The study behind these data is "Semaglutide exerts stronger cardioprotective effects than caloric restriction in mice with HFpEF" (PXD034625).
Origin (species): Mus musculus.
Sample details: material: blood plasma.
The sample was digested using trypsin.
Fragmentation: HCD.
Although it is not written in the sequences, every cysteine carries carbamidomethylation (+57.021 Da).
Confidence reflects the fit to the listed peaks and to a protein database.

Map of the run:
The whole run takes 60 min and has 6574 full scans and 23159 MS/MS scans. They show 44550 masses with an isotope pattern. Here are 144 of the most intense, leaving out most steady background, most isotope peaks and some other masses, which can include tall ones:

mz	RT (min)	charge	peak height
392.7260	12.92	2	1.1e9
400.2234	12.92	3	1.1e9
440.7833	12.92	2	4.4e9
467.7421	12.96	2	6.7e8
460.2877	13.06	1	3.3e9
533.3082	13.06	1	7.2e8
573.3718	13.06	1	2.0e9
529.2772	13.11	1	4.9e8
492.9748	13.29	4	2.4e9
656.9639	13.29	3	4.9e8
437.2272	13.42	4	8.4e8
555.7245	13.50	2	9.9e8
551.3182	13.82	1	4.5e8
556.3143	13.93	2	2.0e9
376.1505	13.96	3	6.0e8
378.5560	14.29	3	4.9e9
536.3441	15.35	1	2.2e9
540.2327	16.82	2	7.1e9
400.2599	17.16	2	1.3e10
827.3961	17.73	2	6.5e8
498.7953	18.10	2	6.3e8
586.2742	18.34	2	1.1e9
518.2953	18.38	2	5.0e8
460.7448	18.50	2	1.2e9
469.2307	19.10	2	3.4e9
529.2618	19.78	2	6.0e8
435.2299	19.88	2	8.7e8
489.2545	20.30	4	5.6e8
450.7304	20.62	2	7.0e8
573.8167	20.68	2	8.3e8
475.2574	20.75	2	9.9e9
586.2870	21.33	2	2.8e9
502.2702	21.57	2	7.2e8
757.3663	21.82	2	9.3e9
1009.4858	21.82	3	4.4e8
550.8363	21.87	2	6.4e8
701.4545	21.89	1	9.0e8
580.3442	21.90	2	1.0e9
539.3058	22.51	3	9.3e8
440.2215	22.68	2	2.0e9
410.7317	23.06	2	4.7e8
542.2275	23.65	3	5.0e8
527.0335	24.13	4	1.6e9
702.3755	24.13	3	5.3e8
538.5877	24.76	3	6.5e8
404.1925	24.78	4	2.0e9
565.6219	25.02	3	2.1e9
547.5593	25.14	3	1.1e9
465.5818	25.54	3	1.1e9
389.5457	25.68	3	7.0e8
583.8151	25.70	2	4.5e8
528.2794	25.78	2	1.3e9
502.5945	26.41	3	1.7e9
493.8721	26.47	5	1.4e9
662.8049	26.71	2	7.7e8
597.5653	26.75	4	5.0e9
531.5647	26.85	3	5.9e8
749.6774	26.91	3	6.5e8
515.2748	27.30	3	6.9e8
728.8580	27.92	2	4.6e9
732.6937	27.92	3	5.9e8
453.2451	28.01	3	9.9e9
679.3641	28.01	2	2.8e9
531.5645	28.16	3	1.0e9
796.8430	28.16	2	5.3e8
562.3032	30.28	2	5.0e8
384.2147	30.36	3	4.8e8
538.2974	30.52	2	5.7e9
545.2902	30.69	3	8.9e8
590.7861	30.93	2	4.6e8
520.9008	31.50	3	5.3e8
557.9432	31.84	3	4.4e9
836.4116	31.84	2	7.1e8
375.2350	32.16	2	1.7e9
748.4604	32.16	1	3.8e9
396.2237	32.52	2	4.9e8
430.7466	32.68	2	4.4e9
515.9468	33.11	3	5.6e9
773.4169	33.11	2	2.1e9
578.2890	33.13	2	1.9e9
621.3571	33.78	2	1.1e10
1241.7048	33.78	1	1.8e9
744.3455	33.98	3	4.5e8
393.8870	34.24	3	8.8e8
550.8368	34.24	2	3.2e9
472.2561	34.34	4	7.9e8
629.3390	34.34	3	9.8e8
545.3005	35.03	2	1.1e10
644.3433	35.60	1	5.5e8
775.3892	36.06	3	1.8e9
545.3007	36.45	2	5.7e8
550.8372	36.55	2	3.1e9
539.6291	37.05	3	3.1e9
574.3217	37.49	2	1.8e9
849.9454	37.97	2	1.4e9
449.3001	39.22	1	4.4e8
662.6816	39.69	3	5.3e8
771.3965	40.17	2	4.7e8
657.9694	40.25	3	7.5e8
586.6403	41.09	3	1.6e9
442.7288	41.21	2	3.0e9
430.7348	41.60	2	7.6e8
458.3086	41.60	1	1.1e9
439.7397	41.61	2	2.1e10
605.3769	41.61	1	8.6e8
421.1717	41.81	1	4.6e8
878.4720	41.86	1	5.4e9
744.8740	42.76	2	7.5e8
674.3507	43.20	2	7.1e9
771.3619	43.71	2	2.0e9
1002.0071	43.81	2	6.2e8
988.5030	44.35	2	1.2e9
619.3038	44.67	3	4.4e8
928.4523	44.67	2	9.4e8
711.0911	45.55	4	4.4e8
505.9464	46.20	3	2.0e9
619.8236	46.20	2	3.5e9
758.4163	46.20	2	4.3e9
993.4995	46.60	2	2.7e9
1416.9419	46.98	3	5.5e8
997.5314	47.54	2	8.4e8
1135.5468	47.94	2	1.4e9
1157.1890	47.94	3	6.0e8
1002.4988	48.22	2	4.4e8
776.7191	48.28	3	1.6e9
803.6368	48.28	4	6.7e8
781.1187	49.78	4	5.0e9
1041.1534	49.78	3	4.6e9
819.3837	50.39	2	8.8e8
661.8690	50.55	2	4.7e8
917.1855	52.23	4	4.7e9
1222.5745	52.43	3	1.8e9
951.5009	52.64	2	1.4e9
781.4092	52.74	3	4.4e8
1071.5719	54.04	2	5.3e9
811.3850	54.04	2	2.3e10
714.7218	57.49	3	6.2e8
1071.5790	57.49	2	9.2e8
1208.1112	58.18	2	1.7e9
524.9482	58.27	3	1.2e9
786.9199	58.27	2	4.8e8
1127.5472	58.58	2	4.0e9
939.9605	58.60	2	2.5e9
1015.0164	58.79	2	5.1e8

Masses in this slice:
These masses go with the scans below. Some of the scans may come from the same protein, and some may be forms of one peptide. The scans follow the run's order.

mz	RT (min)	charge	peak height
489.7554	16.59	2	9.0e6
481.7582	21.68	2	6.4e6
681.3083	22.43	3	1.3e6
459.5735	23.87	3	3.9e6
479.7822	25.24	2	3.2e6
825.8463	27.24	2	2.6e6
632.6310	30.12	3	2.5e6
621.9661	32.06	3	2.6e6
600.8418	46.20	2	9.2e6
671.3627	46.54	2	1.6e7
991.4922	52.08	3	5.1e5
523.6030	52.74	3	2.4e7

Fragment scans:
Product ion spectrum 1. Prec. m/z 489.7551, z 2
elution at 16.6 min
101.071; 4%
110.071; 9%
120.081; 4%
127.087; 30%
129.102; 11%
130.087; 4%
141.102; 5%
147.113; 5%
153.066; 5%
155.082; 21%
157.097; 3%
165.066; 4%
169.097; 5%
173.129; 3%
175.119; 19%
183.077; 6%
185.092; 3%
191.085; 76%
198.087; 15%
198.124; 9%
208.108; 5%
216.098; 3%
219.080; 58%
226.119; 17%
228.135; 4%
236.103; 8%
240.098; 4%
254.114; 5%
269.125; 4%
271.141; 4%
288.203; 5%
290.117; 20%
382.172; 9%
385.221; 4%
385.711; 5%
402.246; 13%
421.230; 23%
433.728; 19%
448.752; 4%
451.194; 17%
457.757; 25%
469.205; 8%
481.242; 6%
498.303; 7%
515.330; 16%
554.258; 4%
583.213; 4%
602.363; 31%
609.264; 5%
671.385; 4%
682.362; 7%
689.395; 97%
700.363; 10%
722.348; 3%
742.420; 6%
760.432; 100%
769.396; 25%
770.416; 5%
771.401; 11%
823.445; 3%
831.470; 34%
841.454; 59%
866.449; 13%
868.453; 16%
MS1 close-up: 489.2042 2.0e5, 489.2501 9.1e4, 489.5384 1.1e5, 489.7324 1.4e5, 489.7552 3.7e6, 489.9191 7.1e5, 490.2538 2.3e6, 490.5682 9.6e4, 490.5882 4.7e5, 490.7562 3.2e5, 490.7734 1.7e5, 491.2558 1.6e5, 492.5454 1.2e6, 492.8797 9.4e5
Labelled peaks: y1 +R 175.119, y2 +I 288.203, y3 +N 402.246, y4 +L 515.330, y5 +S 602.363, y6 +S 689.395, y7 +A 760.432, y8 +A 831.470, b2 +M(+15.99)A 219.080, b3 +A 290.117, y3-NH3 385.221, y4-NH3 498.303, y6-H2O 671.385, y7-H2O 742.420, b2-CH4SO 155.082, b3-CH4SO 226.119, a2 191.085, p-CH4SO^2 457.757, p-NH3^2 481.242, int. LN 228.135
Best candidate: M(+15.99)AASSLNIR
Confidence in the match: almost certain
From: Mannan-binding lectin serine protease 2 (Masp2, Q91WP0)

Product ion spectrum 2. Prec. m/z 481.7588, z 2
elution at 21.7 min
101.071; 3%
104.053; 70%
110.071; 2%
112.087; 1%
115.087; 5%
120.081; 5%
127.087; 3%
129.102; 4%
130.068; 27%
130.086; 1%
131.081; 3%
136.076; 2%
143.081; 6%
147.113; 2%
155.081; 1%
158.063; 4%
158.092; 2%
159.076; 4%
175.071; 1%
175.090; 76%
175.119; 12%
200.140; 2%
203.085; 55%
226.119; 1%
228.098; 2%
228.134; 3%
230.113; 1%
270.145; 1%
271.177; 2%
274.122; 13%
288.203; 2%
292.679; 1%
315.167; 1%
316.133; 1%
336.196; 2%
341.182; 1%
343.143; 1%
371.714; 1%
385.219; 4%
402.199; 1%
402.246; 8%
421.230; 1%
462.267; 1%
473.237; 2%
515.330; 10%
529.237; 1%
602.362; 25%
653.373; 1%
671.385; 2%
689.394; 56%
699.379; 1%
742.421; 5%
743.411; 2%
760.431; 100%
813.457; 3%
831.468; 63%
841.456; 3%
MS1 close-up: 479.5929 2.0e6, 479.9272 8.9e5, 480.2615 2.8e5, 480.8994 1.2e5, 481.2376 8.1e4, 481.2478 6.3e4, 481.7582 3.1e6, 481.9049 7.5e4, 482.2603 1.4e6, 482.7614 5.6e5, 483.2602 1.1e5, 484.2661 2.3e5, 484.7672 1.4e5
Against scan 1, the neutral mass is about 15.99 Da lighter. Recurring here: that scan's y1, y2, y3, y4, y5, y6, y7 and y8. Moved by the same mass: scan 1's b2 to 203.085, b3 to 274.122.
Labelled peaks: y1 +R 175.119, y2 +I 288.203, y3 +N 402.246, y4 +L 515.330, y5 +S 602.362, y6 +S 689.394, y7 +A 760.431, y8 +A 831.468, b2 +MA 203.085, b3 +A 274.122, y1-NH3 158.092, y2-NH3 271.177, y3-NH3 385.219, y5-H2O^2 292.679, y6-H2O 671.385, y6-H2O^2 336.196, y7-H2O 742.421, y7-NH3 743.411, y7-H2O^2 371.714, y8-H2O 813.457, b4-H2O 343.143, a2 175.090, int. AA-CO 115.087, int. AS-CO 131.081, int. AA 143.081, int. AS 159.076, int. SS 175.071, int. LN-CO 200.140, int. LN 228.134, int. AAS 230.113, int. SLN 315.167, int. SSLN 402.199, imm M 104.053, imm R-NH3 112.087
Best candidate: MAASSLNIR
Confidence in the match: almost certain
From: Mannan-binding lectin serine protease 2 (Masp2, Q91WP0)

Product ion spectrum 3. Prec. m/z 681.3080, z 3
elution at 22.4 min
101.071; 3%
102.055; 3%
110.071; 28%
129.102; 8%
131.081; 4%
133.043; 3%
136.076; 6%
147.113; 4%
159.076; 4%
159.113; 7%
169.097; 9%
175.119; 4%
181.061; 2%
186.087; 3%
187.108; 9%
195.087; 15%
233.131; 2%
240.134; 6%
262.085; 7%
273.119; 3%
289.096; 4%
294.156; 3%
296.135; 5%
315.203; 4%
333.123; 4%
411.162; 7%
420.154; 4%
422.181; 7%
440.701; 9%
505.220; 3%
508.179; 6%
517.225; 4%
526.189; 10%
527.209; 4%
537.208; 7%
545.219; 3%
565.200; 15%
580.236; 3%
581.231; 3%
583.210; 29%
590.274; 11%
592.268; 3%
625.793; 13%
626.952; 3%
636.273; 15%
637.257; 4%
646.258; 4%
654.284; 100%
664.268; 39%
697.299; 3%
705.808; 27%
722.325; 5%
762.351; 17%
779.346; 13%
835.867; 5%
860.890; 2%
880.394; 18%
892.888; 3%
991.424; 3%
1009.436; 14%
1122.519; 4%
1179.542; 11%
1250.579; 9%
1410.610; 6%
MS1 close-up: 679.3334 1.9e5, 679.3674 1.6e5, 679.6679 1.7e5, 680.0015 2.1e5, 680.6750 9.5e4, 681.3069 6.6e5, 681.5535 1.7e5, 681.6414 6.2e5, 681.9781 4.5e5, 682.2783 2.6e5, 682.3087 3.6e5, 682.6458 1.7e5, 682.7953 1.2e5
Labelled peaks: y1 +R 175.119, y3 +SC 422.181, y4 +D 537.208, y6 +GK 722.325, y7 +G 779.346, y8 +T 880.394, y8^2 440.701, y9 +E 1009.436, y9^2 505.220, y10 +L 1122.519, y11 +G 1179.542, y11^2 590.274, y12 +A 1250.579, y12^2 625.793, y13 +C 1410.610, y13^2 705.808, y14^2 +L 762.351, y15^2 +M(+15.99) 835.867, y16^2 +N 892.888, b2 +VS 187.108, y9-H2O 991.424, y13-NH3^2 697.299, y16-CH4SO^2 860.890, b2-H2O 169.097, b3-H2O 240.134, a2 159.113, int. SAN 273.119, int. CAG 289.096, int. ANM(+15.99) 333.123, int. SANM(+15.99) 420.154, imm E 102.055, imm C(cam) 133.043
Best candidate: VSANM(+15.99)LCAGLETGGKDSCR
Confidence in the match: almost certain
From: Mannan-binding lectin serine protease 2 (Masp2, Q91WP0)

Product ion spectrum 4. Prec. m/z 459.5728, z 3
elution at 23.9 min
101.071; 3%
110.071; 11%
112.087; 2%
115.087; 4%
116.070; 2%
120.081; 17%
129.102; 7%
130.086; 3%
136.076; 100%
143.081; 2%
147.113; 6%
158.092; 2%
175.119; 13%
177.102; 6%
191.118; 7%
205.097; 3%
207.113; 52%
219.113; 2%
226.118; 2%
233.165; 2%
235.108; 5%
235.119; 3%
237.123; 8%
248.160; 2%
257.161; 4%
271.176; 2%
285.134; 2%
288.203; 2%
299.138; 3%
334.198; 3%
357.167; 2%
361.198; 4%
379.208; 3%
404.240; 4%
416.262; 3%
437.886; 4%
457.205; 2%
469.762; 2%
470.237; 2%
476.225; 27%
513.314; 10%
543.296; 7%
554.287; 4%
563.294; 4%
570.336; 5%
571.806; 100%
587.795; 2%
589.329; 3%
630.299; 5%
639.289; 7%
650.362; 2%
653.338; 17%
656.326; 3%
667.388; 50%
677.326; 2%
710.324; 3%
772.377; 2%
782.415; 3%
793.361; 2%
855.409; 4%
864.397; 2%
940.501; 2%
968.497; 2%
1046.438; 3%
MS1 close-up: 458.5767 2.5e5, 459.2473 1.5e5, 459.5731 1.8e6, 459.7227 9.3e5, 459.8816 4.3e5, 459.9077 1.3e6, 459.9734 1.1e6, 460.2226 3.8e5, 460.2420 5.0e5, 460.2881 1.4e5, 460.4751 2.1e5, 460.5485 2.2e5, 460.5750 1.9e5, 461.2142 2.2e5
Labelled peaks: y1 +R 175.119, y2 +L 288.203, y3 +Q 416.262, y4 +P 513.314, y4^2 257.161, y5 +G 570.336, y6 +P 667.388, y6^2 334.198, y7 +D 782.415, y8^2 +R 469.762, y9^2 +F 543.296, y10^2 +G 571.806, y11^2 +Y 653.338, b2 +AY 235.108, b6 710.324, b8 +PG 864.397, y1-NH3 158.092, y2-NH3 271.176, y6-NH3 650.362, y10-NH3^2 563.294, a2 207.113, int. GF-CO 177.102, int. GF 205.097, int. PQ 226.118, int. GFR 361.198, int. GFRD 476.225, imm Q 101.071, imm R-NH3 112.087, imm F 120.081, imm Y 136.076
Best candidate: AYGFRDPGPQLR
Confidence in the match: almost certain
From: Chromogranin-A (Chga, P26339)

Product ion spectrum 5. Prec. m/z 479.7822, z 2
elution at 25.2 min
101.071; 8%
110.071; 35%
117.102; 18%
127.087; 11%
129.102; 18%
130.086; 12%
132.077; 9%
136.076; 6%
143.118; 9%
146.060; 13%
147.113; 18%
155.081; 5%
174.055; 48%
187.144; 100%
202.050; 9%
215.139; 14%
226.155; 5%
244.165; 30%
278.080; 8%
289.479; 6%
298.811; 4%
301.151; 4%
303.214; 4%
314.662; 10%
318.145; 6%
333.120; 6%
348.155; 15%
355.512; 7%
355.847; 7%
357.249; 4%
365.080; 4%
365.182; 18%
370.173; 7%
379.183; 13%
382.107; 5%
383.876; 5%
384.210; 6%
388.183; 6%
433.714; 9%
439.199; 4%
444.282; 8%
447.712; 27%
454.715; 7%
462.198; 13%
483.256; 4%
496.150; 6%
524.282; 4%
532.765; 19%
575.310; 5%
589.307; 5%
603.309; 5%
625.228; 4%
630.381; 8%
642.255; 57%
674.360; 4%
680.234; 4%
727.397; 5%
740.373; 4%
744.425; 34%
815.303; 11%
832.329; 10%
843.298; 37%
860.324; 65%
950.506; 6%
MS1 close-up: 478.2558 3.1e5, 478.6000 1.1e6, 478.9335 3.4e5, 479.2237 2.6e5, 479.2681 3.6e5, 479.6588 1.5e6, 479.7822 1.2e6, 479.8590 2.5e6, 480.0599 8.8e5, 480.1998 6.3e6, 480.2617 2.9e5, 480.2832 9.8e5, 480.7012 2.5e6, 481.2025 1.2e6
Labelled peaks: y1 +K 147.113, y2 +P 244.165, y3 +L 357.249, y4 +S 444.282, y6 +SV 630.381, y7 +N 744.425, b2 +TL 215.139, y1-H2O 129.102, y1-NH3 130.086, y2-H2O 226.155, y7-NH3 727.397, a2 187.144, int. NSV 301.151, int. NSVS 388.183
Best candidate: TLNSVSLPK
Confidence in the match: almost certain
From: Hepatocyte growth factor receptor (Met, P16056)

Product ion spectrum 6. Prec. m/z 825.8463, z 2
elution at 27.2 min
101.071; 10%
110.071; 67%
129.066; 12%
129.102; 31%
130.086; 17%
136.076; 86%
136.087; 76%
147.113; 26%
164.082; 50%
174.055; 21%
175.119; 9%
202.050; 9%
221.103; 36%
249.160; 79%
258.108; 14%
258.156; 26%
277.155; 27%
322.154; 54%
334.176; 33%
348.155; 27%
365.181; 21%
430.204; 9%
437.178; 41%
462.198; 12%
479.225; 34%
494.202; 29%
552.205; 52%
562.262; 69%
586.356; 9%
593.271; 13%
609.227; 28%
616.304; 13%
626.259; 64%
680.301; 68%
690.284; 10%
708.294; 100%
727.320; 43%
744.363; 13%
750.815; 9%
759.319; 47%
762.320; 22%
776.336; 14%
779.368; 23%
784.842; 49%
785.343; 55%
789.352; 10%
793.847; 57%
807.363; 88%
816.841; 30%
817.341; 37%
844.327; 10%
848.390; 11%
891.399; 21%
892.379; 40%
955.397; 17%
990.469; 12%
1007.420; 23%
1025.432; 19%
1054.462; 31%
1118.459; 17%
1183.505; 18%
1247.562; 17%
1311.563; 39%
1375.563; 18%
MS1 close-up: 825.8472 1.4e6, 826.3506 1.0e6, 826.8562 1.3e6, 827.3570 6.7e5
Labelled peaks: no ion series assigned
Best candidate: unassigned

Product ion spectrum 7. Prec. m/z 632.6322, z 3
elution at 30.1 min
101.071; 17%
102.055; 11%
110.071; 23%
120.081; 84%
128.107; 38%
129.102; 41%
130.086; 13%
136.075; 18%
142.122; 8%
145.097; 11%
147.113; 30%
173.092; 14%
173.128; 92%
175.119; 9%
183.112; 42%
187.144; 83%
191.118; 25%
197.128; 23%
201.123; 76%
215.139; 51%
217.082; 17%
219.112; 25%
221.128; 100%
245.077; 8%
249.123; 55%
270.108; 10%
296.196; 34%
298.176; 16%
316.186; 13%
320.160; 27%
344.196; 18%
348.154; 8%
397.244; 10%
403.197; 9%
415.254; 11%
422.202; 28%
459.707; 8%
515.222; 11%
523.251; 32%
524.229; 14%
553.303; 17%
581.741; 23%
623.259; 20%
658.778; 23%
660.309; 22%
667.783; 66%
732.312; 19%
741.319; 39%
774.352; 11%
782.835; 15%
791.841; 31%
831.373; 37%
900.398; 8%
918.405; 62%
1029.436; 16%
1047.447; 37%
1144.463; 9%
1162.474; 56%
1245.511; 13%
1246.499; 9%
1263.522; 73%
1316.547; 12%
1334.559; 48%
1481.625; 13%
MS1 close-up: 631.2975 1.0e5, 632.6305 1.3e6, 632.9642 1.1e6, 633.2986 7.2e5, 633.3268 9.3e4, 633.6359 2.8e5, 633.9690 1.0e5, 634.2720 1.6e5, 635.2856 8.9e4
Labelled peaks: y1 +K 147.113, y3 +GW(+31.99) 422.202, y4 +T 523.251, y5 +H 660.309, y6 +N 774.352, y7 +G 831.373, y8 +S 918.405, y8^2 459.707, y9 +E 1047.447, y9^2 524.229, y10 +D 1162.474, y10^2 581.741, y11 +T 1263.522, y12 +A 1334.559, y12^2 667.783, y13 +F 1481.625, y13^2 741.319, y14^2 +T 791.841, b2 +VT 201.123, b4 +IT 415.254, y1-H2O 129.102, y1-NH3 130.086, y2-NH3 348.154, y8-H2O 900.398, y9-H2O 1029.436, y9-H2O^2 515.222, y10-H2O 1144.463, y11-H2O 1245.511, y11-NH3 1246.499, y11-H2O^2 623.259, y12-H2O 1316.547, y12-H2O^2 658.778, y13-H2O^2 732.312, y14-H2O^2 782.835, b2-H2O 183.112, b3-H2O 296.196, b4-H2O 397.244, a2 173.128, int. AT-CO 145.097, int. AT 173.092, int. TI-CO 187.144, int. FA-CO 191.118, int. TI-H2O 197.128, int. TI 215.139, int. TD 217.082, int. FA 219.112, int. TF-CO 221.128, int. DE 245.077, int. TF 249.123, int. TIT-H2O 298.176, int. TIT 316.186, int. TFA 320.160, imm E 102.055, imm H 110.071, imm F 120.081
Best candidate: VTITFATDESGNHTGW(+31.99)K
Confidence in the match: highly likely
From: Mannan-binding lectin serine protease 2 (Masp2, Q91WP0)

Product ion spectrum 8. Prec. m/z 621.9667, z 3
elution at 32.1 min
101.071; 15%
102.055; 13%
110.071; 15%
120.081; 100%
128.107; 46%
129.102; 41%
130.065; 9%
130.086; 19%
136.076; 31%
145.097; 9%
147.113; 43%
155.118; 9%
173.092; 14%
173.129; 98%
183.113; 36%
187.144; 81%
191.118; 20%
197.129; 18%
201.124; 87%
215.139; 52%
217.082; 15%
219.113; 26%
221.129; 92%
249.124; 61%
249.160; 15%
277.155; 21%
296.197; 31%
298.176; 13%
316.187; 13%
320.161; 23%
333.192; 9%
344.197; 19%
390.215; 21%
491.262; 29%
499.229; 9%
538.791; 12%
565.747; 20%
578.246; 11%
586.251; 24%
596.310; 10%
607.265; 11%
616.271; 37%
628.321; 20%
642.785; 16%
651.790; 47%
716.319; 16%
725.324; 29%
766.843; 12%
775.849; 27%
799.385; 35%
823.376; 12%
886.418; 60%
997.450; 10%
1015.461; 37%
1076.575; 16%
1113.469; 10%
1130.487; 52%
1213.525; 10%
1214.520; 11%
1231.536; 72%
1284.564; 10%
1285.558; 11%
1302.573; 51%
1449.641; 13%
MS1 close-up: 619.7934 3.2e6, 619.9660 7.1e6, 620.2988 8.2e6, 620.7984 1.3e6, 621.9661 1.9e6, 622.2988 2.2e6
Compared with scan 7, the neutral mass is about 32.00 Da lighter. Recurring here: that scan's b2 and y1. Shifted by that mass: scan 7's y3 to 390.215, y4 to 491.262, y5 to 628.321, y7 to 799.385, y8 to 886.418.
Labelled peaks: y1 +K 147.113, y2 +W 333.192, y3 +G 390.215, y4 +T 491.262, y5 +H 628.321, y7 +GN 799.385, y8 +S 886.418, y9 +E 1015.461, y10 +D 1130.487, y10^2 565.747, y11 +T 1231.536, y11^2 616.271, y12 +A 1302.573, y12^2 651.790, y13 +F 1449.641, y13^2 725.324, y14^2 +T 775.849, b2 +VT 201.124, y1-H2O 129.102, y1-NH3 130.086, y9-H2O 997.450, y9-H2O^2 499.229, y10-NH3 1113.469, y11-H2O 1213.525, y11-NH3 1214.520, y11-H2O^2 607.265, y12-H2O 1284.564, y12-H2O^2 642.785, y13-H2O^2 716.319, y14-H2O^2 766.843, b2-H2O 183.113, b3-H2O 296.197, a2 173.129, int. AT-CO 145.097, int. AT 173.092, int. TI-CO 187.144, int. FA-CO 191.118, int. TI-H2O 197.129, int. TI 215.139, int. TD 217.082, int. FA 219.113, int. TF-CO 221.129, int. TF 249.124, int. TIT-H2O 298.176, int. TIT 316.187, int. TFA 320.161, imm E 102.055, imm H 110.071, imm F 120.081, y12-H2O isotope 1285.558
Best candidate: VTITFATDESGNHTGWK
Confidence in the match: almost certain
From: Mannan-binding lectin serine protease 2 (Masp2, Q91WP0)

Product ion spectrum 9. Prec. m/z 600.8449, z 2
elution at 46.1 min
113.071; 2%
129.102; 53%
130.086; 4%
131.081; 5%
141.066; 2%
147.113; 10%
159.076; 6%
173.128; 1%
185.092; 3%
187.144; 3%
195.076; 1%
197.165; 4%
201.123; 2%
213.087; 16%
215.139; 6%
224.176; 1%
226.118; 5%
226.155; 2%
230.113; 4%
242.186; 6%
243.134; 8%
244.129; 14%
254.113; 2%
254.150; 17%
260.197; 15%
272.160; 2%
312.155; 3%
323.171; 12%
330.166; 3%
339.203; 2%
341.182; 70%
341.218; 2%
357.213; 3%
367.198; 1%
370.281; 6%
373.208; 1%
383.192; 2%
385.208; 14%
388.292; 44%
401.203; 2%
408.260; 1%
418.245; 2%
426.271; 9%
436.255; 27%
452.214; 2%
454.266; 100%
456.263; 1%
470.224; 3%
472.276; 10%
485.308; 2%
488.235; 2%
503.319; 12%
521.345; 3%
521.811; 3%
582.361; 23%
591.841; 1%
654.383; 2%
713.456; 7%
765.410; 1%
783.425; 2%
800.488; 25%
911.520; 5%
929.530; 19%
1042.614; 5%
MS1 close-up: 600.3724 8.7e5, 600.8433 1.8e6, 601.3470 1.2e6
Labelled peaks: y1 +K 147.113, y2 +L 260.197, y3 +K 388.292, y4 +D 503.319, y6 +IP 713.456, y7 +S 800.488, y8 +E 929.530, y9 +L 1042.614, y9^2 521.811, b2 +GT 159.076, b3 +L 272.160, b4 +E 401.203, b5 +S 488.235, y1-H2O 129.102, y1-NH3 130.086, y2-H2O 242.186, y3-H2O 370.281, y4-H2O 485.308, y5-H2O 582.361, y8-H2O 911.520, y8-H2O^2 456.263, b2-H2O 141.066, b3-H2O 254.150, b4-H2O 383.192, b5-H2O 470.224, a2 131.081, a4 373.208, p-H2O^2 591.841, int. LES-H2O 312.155, int. LES 330.166, int. PDK 341.182, int. DKL 357.213, int. IPDK 454.266
Best candidate: GTLESIPDKLK
Confidence in the match: almost certain
From: Apolipoprotein C-I (Apoc1, P34928)

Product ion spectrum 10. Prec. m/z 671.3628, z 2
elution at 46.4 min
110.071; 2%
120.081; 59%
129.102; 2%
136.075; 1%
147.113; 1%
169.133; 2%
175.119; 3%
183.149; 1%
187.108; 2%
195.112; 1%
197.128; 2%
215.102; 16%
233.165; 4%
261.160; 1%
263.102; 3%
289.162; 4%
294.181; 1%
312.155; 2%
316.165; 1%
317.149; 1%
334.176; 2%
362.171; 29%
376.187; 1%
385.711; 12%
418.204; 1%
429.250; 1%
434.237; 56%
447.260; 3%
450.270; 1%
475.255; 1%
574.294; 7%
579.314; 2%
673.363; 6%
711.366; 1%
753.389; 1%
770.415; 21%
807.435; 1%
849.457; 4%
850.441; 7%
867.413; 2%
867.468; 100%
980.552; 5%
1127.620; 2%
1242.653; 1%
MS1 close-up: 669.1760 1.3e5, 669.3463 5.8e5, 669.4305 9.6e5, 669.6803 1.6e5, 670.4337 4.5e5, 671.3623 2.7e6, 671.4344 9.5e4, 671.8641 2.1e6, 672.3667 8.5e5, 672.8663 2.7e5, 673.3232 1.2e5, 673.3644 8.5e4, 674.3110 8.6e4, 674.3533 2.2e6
Labelled peaks: y1 +R 175.119, y2 +N 289.162, y3 +E 418.204, y5 +GV 574.294, y6 +V 673.363, y7 +P 770.415, y7^2 385.711, y8 +P 867.468, y8^2 434.237, y9 +L 980.552, y10 +F 1127.620, y11 +D 1242.653, b2 +VD 215.102, b3 +F 362.171, b4 +L 475.255, y7-NH3 753.389, y8-H2O 849.457, y8-NH3 850.441, b8-H2O 807.435, a2 187.108, a3 334.176, a4 447.260, int. PV-CO 169.133, int. PP 195.112, int. PV 197.128, int. FL-CO 233.165, int. FL 261.160, int. DF 263.102, int. PPV 294.181, int. DFL 376.187, int. PPVGV 450.270, int. PPVGVE 579.314, imm F 120.081
Best candidate: VDFLPPVGVENR
Confidence in the match: almost certain
From: Mannosyl-oligosaccharide 1,2-alpha-mannosidase IA (Man1a1, P45700)

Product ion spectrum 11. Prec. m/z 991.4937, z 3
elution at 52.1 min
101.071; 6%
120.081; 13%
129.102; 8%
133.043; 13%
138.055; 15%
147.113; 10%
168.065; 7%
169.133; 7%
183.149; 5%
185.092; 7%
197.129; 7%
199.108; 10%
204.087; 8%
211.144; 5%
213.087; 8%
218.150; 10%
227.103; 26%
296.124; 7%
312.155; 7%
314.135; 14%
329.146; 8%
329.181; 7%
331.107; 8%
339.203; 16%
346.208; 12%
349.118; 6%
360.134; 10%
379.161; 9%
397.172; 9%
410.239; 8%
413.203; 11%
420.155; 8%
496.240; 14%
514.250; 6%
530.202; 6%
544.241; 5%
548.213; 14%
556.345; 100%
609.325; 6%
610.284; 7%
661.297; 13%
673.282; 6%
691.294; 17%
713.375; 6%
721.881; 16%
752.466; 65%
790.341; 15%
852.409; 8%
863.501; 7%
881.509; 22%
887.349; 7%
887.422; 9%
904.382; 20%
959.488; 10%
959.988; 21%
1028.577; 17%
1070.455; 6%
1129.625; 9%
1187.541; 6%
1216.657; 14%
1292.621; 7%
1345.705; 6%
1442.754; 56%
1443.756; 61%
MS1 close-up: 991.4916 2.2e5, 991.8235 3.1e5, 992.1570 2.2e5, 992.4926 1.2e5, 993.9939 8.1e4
Labelled peaks: y1 +K 147.113, y2 +A 218.150, y3 +Q 346.208, y5 +PI 556.345, y7 +PV 752.466, y8 +E 881.509, y9 +F 1028.577, y10 +T 1129.625, y11 +S 1216.657, y12 +E 1345.705, y13 +P 1442.754, y13^2 721.881, b3 +STC 349.118, b4 +A 420.155, b5 +Q 548.213, b6 +L 661.297, b7 +E 790.341, b8 +N 904.382, b11 +PSV 1187.541, y1-H2O 129.102, y3-NH3 329.181, y8-H2O 863.501, b3-H2O 331.107, b5-H2O 530.202, b8-NH3 887.349, b10-H2O 1070.455, int. PV-CO 169.133, int. LP-CO 183.149, int. PS 185.092, int. PV 197.129, int. PE-CO 199.108, int. LP 211.144, int. PE 227.103, int. PES-H2O 296.124, int. PES 314.135, int. PIQ 339.203, int. CAQ 360.134, int. PIQA 410.239, int. PSVE 413.203, int. PSVET 514.250, int. PESTFE 691.294, imm Q 101.071, imm F 120.081, imm C(cam) 133.043, y13 isotope 1443.756
Best candidate: STCAQLENPSVETLPESTFEPVPIQAK
Confidence in the match: almost certain
From: Angiotensinogen (Agt, P11859)

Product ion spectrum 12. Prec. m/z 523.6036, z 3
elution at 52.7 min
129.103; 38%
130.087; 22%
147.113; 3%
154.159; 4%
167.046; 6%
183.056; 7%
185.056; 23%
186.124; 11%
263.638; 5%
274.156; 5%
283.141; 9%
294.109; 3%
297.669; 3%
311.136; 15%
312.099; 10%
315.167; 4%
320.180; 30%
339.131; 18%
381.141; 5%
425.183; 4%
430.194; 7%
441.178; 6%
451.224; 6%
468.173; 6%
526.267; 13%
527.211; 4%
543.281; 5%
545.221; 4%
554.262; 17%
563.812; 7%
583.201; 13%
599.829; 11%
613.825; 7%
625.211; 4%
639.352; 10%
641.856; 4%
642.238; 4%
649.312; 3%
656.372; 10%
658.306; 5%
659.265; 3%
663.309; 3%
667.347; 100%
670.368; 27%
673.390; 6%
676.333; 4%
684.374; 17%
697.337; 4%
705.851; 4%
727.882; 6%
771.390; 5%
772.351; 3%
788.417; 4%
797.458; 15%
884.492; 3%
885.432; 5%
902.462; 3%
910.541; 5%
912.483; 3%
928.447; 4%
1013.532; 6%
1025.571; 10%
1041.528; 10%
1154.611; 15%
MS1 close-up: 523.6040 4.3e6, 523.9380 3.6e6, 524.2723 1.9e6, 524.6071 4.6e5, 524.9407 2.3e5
Labelled peaks: no ion series assigned
Best candidate: unassigned

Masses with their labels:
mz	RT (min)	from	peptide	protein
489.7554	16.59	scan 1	M(+15.99)AASSLNIR	Masp2
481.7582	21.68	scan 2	MAASSLNIR	Masp2
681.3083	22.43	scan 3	VSANM(+15.99)LCAGLETGGKDSCR	Masp2
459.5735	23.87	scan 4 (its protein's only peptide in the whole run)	AYGFRDPGPQLR	Chga (rests on one peptide)
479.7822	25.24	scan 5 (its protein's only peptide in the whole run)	TLNSVSLPK	Met (rests on one peptide)
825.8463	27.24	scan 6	unlabelled	-
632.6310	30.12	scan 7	VTITFATDESGNHTGW(+31.99)K	Masp2
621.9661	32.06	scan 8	VTITFATDESGNHTGWK	Masp2
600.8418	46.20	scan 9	GTLESIPDKLK	Apoc1
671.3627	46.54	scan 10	VDFLPPVGVENR	Man1a1
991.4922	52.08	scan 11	STCAQLENPSVETLPESTFEPVPIQAK	Agt
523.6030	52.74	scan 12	unlabelled	-

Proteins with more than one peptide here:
- Scans 1, 2, 3, 7 and 8: 3 peptides of Mannan-binding lectin serine protease 2 (Masp2, Q91WP0). These scans cover residues 274-290, 490-498 and 611-629 of its 685 residues.